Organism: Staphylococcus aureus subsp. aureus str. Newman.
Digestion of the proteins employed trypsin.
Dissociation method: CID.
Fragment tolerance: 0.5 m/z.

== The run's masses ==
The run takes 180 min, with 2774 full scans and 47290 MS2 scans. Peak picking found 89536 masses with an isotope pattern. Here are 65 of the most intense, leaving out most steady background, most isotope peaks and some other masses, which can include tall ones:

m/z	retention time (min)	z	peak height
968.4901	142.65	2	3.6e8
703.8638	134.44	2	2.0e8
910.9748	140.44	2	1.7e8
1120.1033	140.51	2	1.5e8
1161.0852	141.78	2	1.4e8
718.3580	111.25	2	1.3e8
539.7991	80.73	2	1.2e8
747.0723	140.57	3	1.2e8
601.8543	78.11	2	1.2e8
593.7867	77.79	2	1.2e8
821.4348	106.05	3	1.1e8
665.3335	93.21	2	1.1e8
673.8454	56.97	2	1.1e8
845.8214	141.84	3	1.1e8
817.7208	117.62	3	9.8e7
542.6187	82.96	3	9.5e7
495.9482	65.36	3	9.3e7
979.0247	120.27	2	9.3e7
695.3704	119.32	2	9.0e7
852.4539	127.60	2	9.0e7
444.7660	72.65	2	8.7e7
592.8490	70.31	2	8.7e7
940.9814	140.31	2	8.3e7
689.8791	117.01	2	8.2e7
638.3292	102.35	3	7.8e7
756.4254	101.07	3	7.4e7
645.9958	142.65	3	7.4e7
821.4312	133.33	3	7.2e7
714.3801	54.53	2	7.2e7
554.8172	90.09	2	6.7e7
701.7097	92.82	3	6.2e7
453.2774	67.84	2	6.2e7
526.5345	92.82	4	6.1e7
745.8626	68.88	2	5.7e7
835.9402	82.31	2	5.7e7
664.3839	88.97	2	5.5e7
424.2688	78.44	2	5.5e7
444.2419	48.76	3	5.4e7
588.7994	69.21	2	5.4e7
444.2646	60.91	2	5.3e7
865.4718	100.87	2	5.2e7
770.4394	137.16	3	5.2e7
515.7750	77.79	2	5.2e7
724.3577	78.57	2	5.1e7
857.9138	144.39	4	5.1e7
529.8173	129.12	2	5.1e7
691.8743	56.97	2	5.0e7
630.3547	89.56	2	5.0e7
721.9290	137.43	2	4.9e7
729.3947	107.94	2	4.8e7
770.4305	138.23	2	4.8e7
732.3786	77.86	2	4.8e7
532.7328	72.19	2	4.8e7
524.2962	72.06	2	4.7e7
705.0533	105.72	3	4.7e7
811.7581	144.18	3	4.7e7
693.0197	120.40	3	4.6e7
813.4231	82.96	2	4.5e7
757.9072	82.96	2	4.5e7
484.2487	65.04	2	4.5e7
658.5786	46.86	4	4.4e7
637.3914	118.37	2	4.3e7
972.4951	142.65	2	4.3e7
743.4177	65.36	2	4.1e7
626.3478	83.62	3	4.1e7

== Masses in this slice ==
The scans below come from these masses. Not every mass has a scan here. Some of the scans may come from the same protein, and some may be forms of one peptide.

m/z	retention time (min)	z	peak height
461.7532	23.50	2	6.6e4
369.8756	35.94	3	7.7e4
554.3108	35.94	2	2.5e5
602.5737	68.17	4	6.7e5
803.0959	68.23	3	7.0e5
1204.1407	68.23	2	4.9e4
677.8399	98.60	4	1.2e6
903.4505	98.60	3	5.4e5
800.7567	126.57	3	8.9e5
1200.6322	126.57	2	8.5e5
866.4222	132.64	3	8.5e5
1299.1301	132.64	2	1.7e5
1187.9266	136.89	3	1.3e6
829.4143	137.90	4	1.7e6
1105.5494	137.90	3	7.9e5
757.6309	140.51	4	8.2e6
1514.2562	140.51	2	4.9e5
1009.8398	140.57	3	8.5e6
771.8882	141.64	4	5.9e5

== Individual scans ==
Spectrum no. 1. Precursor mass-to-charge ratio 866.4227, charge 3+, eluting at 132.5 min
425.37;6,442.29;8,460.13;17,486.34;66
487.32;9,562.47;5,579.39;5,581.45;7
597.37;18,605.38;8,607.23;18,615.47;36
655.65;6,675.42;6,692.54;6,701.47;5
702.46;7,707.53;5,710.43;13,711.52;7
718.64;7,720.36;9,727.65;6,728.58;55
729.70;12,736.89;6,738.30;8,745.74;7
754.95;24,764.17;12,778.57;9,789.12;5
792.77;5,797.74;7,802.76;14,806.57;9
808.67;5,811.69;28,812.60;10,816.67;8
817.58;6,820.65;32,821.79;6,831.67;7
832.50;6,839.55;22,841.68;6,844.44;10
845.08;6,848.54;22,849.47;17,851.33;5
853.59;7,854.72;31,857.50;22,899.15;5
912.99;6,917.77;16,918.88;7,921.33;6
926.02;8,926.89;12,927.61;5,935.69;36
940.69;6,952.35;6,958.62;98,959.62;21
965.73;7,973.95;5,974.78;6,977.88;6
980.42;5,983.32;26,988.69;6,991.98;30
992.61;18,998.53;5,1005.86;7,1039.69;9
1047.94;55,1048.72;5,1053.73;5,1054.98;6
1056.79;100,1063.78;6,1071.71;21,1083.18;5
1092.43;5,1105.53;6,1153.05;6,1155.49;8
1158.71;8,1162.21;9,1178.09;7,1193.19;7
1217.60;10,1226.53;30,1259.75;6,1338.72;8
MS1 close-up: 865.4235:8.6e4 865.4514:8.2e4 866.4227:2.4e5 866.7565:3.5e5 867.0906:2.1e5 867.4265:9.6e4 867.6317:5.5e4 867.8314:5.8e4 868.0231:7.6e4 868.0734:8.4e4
Top hit: FVKDDLNDDFETSLTELEPLEK [0.99]
From: ABC transporter ATP-binding protein (NWMN_0780, A0A0H3K7P8)
Assigned peaks: 486.34 y4, 615.47 y5, 728.58 y6, 857.50 y7, 958.62 y8, 1071.71 y9, 1158.71 y10, 1259.75 y11, 605.38 b5, 1338.72 b11, 720.36 b12++, 764.17 b13++, 820.65 b14++, 935.69 b16++, 991.98 b17++, 1056.79 b18++, 1226.53 b21++, 597.37 y5-H2O, 710.43 y6-H2O, 839.55 y7-H2O, 1053.73 y9-H2O, 701.47 b6-NH3, 754.95 b13-H2O++, 811.69 b14-H2O++ or y21-H2O+++, 487.32 y4 13C, 729.70 y6 13C, 959.62 y8 13C

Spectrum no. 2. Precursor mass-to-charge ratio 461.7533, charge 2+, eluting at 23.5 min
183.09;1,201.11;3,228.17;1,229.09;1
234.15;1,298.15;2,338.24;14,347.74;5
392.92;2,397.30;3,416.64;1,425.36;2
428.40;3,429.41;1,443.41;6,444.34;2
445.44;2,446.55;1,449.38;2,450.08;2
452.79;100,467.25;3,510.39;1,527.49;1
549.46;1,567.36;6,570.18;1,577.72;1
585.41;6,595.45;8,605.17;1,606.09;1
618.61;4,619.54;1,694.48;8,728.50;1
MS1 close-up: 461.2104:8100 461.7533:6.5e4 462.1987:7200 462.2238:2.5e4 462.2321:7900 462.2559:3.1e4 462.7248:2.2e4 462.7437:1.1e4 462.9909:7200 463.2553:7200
Top hit: EVVKEYR [0.99]
From: ABC transporter ATP-binding protein (NWMN_0780, A0A0H3K7P8)
Assigned peaks: 338.24 y2, 467.25 y3, 595.45 y4, 694.48 y5, 347.74 y5++, 397.30 y6++, 585.41 b5, 567.36 b5-H2O, 201.11 a2, 428.40 a4, 452.79 precursor-H2O++

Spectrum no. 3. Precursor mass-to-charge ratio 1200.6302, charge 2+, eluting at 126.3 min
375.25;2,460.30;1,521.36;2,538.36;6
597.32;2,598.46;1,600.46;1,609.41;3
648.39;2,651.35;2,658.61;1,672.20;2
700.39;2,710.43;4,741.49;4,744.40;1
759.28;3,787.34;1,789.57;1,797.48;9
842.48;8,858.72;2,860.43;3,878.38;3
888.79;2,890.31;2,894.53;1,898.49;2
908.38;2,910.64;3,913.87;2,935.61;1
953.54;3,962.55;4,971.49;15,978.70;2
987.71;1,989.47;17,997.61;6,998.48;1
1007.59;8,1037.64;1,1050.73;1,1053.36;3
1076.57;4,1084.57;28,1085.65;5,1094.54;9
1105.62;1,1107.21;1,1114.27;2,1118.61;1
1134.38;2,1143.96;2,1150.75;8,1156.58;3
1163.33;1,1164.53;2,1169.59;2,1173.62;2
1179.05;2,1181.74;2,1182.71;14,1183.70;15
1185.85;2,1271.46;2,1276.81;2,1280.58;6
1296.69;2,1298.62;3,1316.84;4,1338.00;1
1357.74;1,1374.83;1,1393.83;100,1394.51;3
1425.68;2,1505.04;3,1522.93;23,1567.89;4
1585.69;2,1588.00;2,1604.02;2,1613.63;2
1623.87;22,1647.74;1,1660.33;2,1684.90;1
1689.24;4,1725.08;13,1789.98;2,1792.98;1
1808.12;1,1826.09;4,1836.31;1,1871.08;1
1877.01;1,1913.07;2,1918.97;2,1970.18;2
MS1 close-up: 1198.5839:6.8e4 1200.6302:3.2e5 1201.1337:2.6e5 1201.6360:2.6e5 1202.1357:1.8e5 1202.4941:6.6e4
Top hit: LVFAGSTTTEPIVSSLSTAYDIK [0.99]
From: ABC transporter ATP-binding protein (NWMN_0780, A0A0H3K7P8)
Assigned peaks: 375.25 y3, 538.36 y4, 609.41 y5, 710.43 y6, 797.48 y7, 910.64 y8, 997.61 y9, 1084.57 y10, 1183.70 y11, 1393.83 y13, 1522.93 y14, 1623.87 y15, 1725.08 y16, 1826.09 y17, 1913.07 y18, 1970.18 y19, 1094.54 y21++, 1007.59 b10, 1316.84 b13, 1604.02 b16, 860.43 b9-H2O, 989.47 b10-H2O, 648.39 a7, 1076.57 a11, 998.48 y9 13C, 1085.65 y10 13C

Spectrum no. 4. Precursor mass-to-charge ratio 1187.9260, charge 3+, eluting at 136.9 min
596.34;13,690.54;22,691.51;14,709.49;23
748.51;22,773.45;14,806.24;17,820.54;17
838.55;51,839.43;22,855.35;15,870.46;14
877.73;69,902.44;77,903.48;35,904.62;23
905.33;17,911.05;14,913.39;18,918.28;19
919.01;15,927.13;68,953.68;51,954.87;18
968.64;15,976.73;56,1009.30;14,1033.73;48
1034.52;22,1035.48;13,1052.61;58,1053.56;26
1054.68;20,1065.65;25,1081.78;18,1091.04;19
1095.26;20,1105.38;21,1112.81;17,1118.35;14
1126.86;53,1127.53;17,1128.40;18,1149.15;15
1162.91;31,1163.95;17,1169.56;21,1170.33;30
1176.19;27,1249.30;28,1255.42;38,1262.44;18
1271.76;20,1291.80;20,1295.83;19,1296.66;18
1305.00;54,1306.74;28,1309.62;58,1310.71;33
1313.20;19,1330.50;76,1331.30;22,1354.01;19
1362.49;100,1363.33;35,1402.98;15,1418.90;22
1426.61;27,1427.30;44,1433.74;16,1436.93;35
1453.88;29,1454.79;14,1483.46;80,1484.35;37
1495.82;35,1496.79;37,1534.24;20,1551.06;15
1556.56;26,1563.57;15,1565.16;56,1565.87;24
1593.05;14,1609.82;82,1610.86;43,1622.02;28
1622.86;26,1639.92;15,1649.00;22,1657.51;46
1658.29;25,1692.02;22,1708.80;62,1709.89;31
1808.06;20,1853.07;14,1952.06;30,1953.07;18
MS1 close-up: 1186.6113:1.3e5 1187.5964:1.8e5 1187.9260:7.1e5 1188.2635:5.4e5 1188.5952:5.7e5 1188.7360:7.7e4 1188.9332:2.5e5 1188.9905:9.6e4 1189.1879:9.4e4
Top hit: YQNKRPDYIGAFWNVVN(deam)WEKVDELYNATK [0.60] / YQNKRPDYIGAFWNVVNWEKVDELYNATK picked at isotope +1 [0.10] / YQNKRPDYIGAFWN(deam)VVNWEKVDELYNATK [0.10]
From: Superoxide dismutase [Mn/Fe] 1 (sodA, P0A0J1)
Assigned peaks, taking the likeliest candidate: 596.34 y5, 709.49 y6, 838.55 y7, 953.68 y8, 1052.61 y9, 1309.62 y11, 1495.82 y12, 748.51 y12++, 806.24 y13++, 855.35 y14++, 905.33 y15++, 1249.30 y21++, 1330.50 y22++, 1436.93 y24++, 690.54 b5, 902.44 b7, 1065.65 b8, 1306.74 b11, 1453.88 b12, 1639.92 b13, 877.73 b14++, 1853.07 b15, 927.13 b15++, 1952.06 b16, 976.73 b16++, 1305.00 b21++, 1362.49 b22++, 1427.30 b23++, 1565.16 b25++, 1708.80 b28++, 1291.80 y11-H2O, 1118.35 b18-H2O++, 1556.56 b25-H2O++, 1649.00 b27-H2O++, 820.54 b13++ or y7-H2O, 839.43 y7 13C, 903.48 b7 13C, 954.87 y8 13C, 1053.56 y9 13C, 1310.71 y11 13C, 1454.79 b12 13C, 1496.79 y12 13C, 1953.07 b16 13C

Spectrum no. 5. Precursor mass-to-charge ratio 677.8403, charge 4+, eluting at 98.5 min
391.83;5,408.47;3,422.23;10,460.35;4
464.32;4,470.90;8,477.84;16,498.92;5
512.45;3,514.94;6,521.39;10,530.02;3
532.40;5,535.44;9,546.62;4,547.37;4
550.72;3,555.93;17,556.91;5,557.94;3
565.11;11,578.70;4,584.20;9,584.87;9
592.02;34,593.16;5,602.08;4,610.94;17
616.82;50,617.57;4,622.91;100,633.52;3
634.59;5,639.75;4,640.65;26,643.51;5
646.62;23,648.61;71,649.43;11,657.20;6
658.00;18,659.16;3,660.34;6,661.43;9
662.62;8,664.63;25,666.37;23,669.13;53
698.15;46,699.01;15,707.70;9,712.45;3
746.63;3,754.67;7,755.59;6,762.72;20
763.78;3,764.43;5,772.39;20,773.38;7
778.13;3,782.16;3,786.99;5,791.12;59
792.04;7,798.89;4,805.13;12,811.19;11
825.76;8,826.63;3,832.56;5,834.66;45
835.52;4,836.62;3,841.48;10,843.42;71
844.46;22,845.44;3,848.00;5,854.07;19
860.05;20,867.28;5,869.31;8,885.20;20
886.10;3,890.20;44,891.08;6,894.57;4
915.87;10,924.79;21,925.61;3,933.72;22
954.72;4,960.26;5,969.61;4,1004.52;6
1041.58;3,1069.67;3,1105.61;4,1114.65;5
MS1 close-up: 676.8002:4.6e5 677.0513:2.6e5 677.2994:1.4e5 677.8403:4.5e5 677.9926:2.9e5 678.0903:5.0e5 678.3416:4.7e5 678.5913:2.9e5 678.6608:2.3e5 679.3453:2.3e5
Top hit: MFNHLEAPTSGEVIIDGDHIGQLSK [0.99]
From: ABC transporter ATP-binding protein (NWMN_0780, A0A0H3K7P8)
Assigned peaks: 532.40 y5, 477.84 y9++, 1069.67 y10, 535.44 y10++, 592.02 y11++, 648.61 y12++, 698.15 y13++, 762.72 y14++, 791.12 y15++, 834.66 y16++, 885.20 y17++, 933.72 y18++, 622.91 y18+++, 646.62 y19+++, 860.05 y24+++, 772.39 b6, 843.42 b7, 422.23 b7++, 470.90 b8++, 1041.58 b9, 521.39 b9++, 658.00 b12++, 707.70 b13++, 773.38 b6 13C, 844.46 b7 13C

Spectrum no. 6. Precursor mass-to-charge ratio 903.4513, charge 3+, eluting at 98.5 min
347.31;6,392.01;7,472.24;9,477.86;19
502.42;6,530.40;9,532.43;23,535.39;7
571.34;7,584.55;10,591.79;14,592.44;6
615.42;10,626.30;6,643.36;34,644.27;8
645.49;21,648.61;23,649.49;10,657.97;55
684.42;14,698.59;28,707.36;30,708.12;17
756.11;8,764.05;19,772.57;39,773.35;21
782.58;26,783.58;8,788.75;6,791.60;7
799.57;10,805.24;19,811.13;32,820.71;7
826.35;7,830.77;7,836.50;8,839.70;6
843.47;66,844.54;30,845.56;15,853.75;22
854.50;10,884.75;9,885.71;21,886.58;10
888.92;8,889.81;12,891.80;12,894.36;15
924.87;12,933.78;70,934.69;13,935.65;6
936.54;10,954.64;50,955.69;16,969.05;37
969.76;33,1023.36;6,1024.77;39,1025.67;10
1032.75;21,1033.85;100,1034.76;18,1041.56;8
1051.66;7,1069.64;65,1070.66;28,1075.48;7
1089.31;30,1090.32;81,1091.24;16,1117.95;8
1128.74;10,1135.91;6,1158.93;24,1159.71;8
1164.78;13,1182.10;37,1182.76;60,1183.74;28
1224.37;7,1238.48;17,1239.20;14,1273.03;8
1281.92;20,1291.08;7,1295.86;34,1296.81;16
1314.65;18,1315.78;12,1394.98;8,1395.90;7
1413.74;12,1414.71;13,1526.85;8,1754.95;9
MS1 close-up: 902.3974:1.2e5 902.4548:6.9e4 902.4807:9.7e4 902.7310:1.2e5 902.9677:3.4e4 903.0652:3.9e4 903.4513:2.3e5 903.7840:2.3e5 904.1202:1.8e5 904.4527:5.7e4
The same neutral mass as scan 5, in a different charge state and at about the same time. The peaks in common include scan 5's b12++, b13++, y5, y9++, y10, y10++, y12++ and y18++.
Top hit: MFNHLEAPTSGEVIIDGDHIGQLSK [0.99]
From: ABC transporter ATP-binding protein (NWMN_0780, A0A0H3K7P8)
Assigned peaks: 347.31 y3, 532.43 y5, 645.49 y6, 782.58 y7, 392.01 y7++, 954.64 y9, 477.86 y9++, 1069.64 y10, 535.39 y10++, 1182.76 y11, 1295.86 y12, 648.61 y12++, 1394.98 y13, 933.78 y18++, 969.05 y19++, 1033.85 y20++, 1090.32 y21++, 1158.93 y22++, 811.13 y23+++, 530.40 b4, 643.36 b5, 772.57 b6, 843.47 b7, 1041.56 b9, 1128.74 b10, 1314.65 b12, 657.97 b12++, 1413.74 b13, 707.36 b13++, 1526.85 b14, 764.05 b14++, 820.71 b15++, 1754.95 b16, 1032.75 b19++, 1089.31 b20++, 1117.95 b21++, 1238.48 b23++, 1281.92 b24++, 1051.66 y10-H2O, 1164.78 y11-H2O, 626.30 b5-NH3, 615.42 a5, 644.27 b5 13C, 783.58 y7 13C, 844.54 b7 13C, 955.69 y9 13C, 1070.66 y10 13C, 1183.74 y11 13C, 1296.81 y12 13C, 1315.78 b12 13C, 1395.90 y13 13C, 1414.71 b13 13C

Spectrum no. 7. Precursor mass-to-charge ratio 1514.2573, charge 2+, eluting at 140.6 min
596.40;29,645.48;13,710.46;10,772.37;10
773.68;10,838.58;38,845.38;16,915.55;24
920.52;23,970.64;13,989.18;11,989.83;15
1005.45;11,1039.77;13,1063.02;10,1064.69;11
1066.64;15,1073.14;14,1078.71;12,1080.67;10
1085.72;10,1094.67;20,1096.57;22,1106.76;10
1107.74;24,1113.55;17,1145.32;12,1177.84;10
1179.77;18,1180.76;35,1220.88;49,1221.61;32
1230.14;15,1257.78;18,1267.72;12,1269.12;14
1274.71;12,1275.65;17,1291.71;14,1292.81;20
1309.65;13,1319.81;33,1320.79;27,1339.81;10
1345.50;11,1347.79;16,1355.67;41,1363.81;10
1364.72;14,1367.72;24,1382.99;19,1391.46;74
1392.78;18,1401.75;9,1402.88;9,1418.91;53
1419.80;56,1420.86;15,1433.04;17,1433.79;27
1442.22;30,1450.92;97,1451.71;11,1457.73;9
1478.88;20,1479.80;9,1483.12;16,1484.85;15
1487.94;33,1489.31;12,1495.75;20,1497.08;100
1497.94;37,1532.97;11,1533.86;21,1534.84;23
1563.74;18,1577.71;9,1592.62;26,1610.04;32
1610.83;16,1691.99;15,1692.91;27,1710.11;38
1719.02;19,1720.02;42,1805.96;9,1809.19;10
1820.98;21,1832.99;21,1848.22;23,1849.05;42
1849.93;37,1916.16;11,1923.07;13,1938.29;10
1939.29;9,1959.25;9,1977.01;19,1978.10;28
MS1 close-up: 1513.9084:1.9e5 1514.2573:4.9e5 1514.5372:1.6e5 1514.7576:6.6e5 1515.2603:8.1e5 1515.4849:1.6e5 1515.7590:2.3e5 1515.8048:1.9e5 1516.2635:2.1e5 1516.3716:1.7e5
Top hit: RPDYIGAFWNVVNWEKVDELYNATK [0.99]
From: Superoxide dismutase [Mn/Fe] 1 (sodA, P0A0J1)
Assigned peaks: 596.40 y5, 838.58 y7, 1180.76 y10, 1495.75 y12, 1610.04 y13, 645.48 b5, 773.68 b7, 920.52 b8, 1106.76 b9, 1220.88 b10, 1319.81 b11, 1418.91 b12, 1532.97 b13, 1719.02 b14, 1292.81 y11-NH3, 1478.88 y12-NH3, 1691.99 y14-NH3, 1078.71 a9, 1291.71 a11 or y11-H2O, 1320.79 b11 13C, 1419.80 b12 13C, 1479.80 y12-NH3 13C

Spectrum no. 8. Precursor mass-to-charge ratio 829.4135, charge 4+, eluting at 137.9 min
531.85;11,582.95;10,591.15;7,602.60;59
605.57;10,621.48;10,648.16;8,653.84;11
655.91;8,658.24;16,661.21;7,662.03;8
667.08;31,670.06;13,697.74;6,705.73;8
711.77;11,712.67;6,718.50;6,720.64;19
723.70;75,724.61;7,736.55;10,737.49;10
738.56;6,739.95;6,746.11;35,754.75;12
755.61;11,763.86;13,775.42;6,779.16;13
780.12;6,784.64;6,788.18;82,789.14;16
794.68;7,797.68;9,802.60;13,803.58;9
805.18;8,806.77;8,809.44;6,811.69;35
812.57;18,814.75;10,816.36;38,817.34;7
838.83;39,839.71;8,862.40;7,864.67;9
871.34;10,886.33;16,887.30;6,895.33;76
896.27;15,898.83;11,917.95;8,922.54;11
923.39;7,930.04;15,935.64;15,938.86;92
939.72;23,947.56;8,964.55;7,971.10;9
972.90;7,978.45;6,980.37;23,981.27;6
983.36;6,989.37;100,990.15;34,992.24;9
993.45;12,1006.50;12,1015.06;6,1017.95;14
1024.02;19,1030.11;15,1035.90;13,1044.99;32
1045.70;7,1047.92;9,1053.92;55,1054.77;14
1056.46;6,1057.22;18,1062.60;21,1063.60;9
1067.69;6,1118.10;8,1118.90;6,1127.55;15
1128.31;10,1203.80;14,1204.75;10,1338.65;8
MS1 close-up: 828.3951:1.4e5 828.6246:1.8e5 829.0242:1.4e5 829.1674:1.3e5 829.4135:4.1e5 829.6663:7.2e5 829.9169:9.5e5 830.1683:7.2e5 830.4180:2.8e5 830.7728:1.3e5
Compared with scan 1, the neutral mass is about 717.38 Da heavier. The peaks in common include scan 1's b11, b13++, b16++ and b17++. Moved by the same mass: that scan's y4 to 1203.80 (y10 here).
Top hit: FVKDDLNDDFETSLTELEPLEKDAYIVR [0.99]
From: ABC transporter ATP-binding protein (NWMN_0780, A0A0H3K7P8)
Assigned peaks: 621.48 y5, 736.55 y6, 864.67 y7, 993.45 y8, 1203.80 y10, 602.60 y10++, 667.08 y11++, 723.70 y12++, 788.18 y13++, 838.83 y14++, 895.33 y15++, 938.86 y16++, 989.37 y17++, 1053.92 y18++, 947.56 b8, 1062.60 b9, 531.85 b9++, 1338.65 b11, 670.06 b11++, 763.86 b13++, 935.64 b16++, 992.24 b17++, 1063.60 b9 13C, 1204.75 y10 13C

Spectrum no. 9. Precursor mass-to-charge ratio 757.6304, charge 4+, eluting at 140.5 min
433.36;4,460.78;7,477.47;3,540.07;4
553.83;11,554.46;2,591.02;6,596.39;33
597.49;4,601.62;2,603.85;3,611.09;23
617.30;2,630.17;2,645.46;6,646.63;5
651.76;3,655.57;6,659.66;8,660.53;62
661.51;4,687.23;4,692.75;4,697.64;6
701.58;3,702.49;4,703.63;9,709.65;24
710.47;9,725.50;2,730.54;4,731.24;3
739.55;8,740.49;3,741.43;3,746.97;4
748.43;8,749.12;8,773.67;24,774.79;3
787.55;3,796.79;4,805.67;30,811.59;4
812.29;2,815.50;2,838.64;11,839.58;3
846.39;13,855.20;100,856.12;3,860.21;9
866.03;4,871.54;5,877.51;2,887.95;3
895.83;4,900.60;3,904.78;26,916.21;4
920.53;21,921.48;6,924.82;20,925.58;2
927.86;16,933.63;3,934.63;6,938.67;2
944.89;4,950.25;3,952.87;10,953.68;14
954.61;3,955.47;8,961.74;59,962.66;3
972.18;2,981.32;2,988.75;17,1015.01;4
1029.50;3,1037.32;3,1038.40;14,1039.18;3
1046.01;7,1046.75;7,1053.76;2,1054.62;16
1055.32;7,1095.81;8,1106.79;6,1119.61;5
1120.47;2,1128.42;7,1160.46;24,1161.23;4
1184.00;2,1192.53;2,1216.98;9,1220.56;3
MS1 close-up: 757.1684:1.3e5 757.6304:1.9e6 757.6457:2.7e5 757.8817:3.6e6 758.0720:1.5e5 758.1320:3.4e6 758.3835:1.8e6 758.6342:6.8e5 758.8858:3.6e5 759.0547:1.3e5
Same neutral mass as scan 7, in a different charge state and at about the same time. Shared peaks include that scan's b5, b7, b8, b9, y5 and y7.
Top hit: RPDYIGAFWNVVNWEKVDELYNATK [0.99]
From: Superoxide dismutase [Mn/Fe] 1 (sodA, P0A0J1)
Assigned peaks: 433.36 y4, 596.39 y5, 709.65 y6, 838.64 y7, 953.68 y8, 805.67 y13++, 855.20 y14++, 904.78 y15++, 961.74 y16++, 1054.62 y17++, 703.63 y17+++, 645.46 b5, 702.49 b6, 773.67 b7, 920.53 b8, 1106.79 b9, 553.83 b9++, 611.09 b10++, 660.53 b11++, 860.21 b14++, 924.82 b15++, 988.75 b16++, 659.66 b16+++, 1038.40 b17++, 1160.46 b19++, 1216.98 b20++, 927.86 b23+++, 739.55 y12-H2O++, 952.87 y16-H2O++, 597.49 y5 13C, 710.47 y6 13C, 774.79 b7 13C, 839.58 y7 13C, 921.48 b8 13C, 954.61 y8 13C

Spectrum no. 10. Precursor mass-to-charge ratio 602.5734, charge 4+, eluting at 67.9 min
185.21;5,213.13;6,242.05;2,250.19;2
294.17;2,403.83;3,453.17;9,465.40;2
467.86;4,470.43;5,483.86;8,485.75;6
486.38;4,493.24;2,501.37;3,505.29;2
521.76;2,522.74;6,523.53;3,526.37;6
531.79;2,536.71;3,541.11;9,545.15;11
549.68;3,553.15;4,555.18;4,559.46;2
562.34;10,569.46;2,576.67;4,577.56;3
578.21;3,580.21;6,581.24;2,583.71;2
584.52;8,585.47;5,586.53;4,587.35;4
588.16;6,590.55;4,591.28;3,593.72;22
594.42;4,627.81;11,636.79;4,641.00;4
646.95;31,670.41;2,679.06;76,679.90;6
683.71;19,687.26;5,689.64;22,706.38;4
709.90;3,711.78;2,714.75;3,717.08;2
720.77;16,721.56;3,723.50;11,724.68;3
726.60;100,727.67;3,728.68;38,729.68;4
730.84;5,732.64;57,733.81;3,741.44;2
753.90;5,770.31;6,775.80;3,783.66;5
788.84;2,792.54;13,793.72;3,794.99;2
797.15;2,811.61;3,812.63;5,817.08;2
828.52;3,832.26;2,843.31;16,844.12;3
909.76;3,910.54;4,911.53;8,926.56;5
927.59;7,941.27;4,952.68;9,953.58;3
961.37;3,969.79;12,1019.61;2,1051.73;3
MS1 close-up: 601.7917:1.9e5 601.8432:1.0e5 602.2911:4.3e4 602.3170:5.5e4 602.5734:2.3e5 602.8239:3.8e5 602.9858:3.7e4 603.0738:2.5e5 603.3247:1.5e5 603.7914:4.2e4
Top hit: VIEQGPVTQVFENPQHTVTKR [0.99]
From: ABC transporter ATP-binding protein (NWMN_0780, A0A0H3K7P8)
Assigned peaks: 741.44 y6, 541.11 y9++, 679.06 y11++, 728.68 y12++, 792.54 y13++, 843.31 y14++, 562.34 y14+++, 627.81 y16+++, 969.79 y17++, 646.95 y17+++, 689.64 y18+++, 732.64 y19+++, 213.13 b2, 723.50 b7, 726.60 y19-H2O+++, 185.21 a2, 453.17 y11+++ or b4-NH3, 683.71 y18-H2O+++ or y18-NH3+++, 952.68 b9 or b17++, 724.68 b7 13C

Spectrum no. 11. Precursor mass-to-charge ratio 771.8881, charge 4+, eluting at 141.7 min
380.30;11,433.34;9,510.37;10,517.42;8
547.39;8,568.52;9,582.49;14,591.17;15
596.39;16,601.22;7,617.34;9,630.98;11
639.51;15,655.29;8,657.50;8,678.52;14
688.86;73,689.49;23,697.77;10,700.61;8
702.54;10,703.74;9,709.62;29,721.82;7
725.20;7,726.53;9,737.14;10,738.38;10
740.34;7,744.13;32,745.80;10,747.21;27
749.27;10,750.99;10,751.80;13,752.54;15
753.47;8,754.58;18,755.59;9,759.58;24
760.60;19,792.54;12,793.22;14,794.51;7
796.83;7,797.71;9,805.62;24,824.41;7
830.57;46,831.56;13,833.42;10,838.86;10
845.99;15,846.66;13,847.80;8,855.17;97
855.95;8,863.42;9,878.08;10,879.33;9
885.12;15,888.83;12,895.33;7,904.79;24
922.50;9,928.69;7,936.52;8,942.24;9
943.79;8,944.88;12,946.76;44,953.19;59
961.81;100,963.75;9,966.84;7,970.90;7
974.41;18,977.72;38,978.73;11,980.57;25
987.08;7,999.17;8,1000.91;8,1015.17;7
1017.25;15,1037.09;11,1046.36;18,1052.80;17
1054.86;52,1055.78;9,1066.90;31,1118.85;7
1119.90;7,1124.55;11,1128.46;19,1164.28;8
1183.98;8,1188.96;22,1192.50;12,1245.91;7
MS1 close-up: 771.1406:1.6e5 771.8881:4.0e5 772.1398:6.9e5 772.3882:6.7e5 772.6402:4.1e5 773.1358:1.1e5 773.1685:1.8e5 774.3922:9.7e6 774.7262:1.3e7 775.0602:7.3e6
Against scan 7, this peptide measures about 57.02 Da heavier. Recurring here: scan 7's y5. Shifted by that mass: scan 7's b5 to 702.54, b7 to 830.57, b8 to 977.72.
Top hit: (cam)-RPDYIGAFWNVVNWEKVDELYNATK [0.60]
From: Superoxide dismutase [Mn/Fe] 1 (sodA, P0A0J1), if the peptide is right
Assigned peaks: 433.34 y4, 596.39 y5, 709.62 y6, 1052.80 y9, 805.62 y13++, 855.17 y14++, 904.79 y15++, 961.81 y16++, 1054.86 y17++, 1128.46 y18++, 1192.50 y20++, 702.54 b5, 759.58 b6, 830.57 b7, 977.72 b8, 639.51 b10++, 688.86 b11++, 888.83 b14++, 953.19 b15++, 1017.25 b16++, 1066.90 b17++, 1124.55 b18++, 1188.96 b19++, 946.76 b23+++, 936.52 y8-NH3, 831.56 b7 13C, 978.73 b8 13C

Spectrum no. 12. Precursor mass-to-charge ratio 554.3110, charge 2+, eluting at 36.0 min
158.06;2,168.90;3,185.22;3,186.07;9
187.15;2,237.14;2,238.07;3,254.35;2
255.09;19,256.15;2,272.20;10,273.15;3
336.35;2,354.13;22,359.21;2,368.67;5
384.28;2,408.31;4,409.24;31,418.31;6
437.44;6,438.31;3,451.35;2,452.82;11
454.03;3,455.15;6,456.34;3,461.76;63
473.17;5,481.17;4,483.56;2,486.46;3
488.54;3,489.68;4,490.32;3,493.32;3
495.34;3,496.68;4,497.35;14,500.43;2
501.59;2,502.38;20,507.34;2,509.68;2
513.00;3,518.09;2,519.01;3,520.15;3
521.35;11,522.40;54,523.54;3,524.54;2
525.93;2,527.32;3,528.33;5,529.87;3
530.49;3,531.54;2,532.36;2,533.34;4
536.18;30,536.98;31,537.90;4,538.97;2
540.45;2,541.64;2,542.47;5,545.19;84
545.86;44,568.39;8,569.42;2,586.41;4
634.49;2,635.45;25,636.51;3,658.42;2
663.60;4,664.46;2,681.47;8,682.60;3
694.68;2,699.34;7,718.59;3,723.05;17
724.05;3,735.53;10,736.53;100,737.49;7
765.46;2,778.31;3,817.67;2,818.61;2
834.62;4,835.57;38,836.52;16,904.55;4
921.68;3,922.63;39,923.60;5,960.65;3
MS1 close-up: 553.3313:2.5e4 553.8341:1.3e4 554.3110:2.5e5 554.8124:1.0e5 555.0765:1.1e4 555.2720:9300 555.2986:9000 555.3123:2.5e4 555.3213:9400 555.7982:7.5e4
Top hit: NASVTILHSR(+10) [0.99]
From: Bifunctional protein FolD (folD, A6QFS2)
Assigned peaks: 185.22 y1, 272.20 y2, 409.24 y3, 522.40 y4, 635.45 y5, 736.53 y6, 835.57 y7, 922.63 y8, 461.76 y8++, 497.35 y9++, 186.07 b2, 586.41 b6, 836.52 b8, 904.55 y8-H2O, 452.82 y8-H2O++, 354.13 b4-H2O, 568.39 b6-H2O, 681.47 b7-H2O, 255.09 b3-H2O or y2-NH3, 545.19 precursor-H2O++, 523.54 y4 13C, 636.51 y5 13C, 682.60 b7-H2O 13C, 737.49 y6 13C

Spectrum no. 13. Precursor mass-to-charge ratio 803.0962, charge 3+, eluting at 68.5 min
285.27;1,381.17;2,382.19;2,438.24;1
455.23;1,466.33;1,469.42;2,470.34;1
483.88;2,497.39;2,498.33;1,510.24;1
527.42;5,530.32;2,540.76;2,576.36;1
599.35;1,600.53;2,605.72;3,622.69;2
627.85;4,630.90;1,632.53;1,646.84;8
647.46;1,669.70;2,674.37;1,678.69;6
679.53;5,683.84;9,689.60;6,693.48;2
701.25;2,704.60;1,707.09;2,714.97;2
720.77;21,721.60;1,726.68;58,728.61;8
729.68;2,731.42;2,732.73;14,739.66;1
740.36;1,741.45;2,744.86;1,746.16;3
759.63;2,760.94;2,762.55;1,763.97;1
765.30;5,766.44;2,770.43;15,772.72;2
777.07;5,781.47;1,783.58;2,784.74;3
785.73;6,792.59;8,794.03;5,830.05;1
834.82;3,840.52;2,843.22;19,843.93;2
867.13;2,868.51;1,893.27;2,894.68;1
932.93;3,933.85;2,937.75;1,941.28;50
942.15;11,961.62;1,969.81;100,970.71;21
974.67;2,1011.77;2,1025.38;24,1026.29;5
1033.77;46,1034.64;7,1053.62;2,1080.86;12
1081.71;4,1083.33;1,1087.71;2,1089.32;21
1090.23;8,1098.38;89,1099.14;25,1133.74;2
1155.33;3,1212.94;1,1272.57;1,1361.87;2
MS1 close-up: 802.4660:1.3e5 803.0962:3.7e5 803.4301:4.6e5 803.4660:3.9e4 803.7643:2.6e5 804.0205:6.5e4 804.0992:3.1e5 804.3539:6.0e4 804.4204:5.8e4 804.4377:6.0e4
Same neutral mass as scan 10, in a different charge state. The peaks in common include scan 10's y12++, y13++, y14++, y16+++, y17++, y17+++ and y19+++.
Top hit: VIEQGPVTQVFENPQHTVTKR [0.99]
From: ABC transporter ATP-binding protein (NWMN_0780, A0A0H3K7P8)
Assigned peaks: 483.88 y8++, 1080.86 y9, 728.61 y12++, 792.59 y13++, 843.22 y14++, 941.28 y16++, 627.85 y16+++, 969.81 y17++, 646.84 y17+++, 1033.77 y18++, 1098.38 y19++, 732.73 y19+++, 527.42 b5, 1025.38 y18-NH3++, 1089.32 y19-H2O++, 683.84 y18-NH3+++ or y18-H2O+++, 1081.71 y9 13C

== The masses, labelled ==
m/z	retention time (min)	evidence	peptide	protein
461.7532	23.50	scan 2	EVVKEYR	ABC transporter ATP-binding protein (A0A0H3K7P8)
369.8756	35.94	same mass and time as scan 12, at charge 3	NASVTILHSR(+10)	folD
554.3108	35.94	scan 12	NASVTILHSR(+10)	folD
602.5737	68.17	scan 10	VIEQGPVTQVFENPQHTVTKR	ABC transporter ATP-binding protein (A0A0H3K7P8)
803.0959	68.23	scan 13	VIEQGPVTQVFENPQHTVTKR	ABC transporter ATP-binding protein (A0A0H3K7P8)
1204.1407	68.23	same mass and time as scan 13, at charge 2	VIEQGPVTQVFENPQHTVTKR	ABC transporter ATP-binding protein (A0A0H3K7P8)
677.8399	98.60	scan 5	MFNHLEAPTSGEVIIDGDHIGQLSK	ABC transporter ATP-binding protein (A0A0H3K7P8)
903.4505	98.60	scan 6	MFNHLEAPTSGEVIIDGDHIGQLSK	ABC transporter ATP-binding protein (A0A0H3K7P8)
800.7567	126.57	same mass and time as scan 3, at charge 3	LVFAGSTTTEPIVSSLSTAYDIK	ABC transporter ATP-binding protein (A0A0H3K7P8)
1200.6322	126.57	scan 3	LVFAGSTTTEPIVSSLSTAYDIK	ABC transporter ATP-binding protein (A0A0H3K7P8)
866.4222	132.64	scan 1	FVKDDLNDDFETSLTELEPLEK	ABC transporter ATP-binding protein (A0A0H3K7P8)
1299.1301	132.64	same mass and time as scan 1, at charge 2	FVKDDLNDDFETSLTELEPLEK	ABC transporter ATP-binding protein (A0A0H3K7P8)
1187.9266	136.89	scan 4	YQNKRPDYIGAFWNVVN(deam)WEKVDELYNATK (modification uncertain)	sodA
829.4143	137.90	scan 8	FVKDDLNDDFETSLTELEPLEKDAYIVR	ABC transporter ATP-binding protein (A0A0H3K7P8)
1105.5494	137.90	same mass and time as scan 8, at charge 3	FVKDDLNDDFETSLTELEPLEKDAYIVR	ABC transporter ATP-binding protein (A0A0H3K7P8)
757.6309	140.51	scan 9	RPDYIGAFWNVVNWEKVDELYNATK	sodA
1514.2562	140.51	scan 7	RPDYIGAFWNVVNWEKVDELYNATK	sodA
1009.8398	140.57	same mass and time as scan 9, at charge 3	RPDYIGAFWNVVNWEKVDELYNATK	sodA
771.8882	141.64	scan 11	(cam)-RPDYIGAFWNVVNWEKVDELYNATK (uncertain)	sodA, if the peptide is right

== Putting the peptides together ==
- Scans 1, 2, 3, 5, 6, 8, 10 and 13: 6 peptides of ABC transporter ATP-binding protein (NWMN_0780, A0A0H3K7P8). These scans cover residues 6-12, 50-74 and 219-290 of its 341 residues.
- Scans 4, 7 and 9: 2 peptides of Superoxide dismutase [Mn/Fe] 1 (sodA, P0A0J1). These scans cover residues 171-199 of its 199 residues. Scan 11 may belong here too.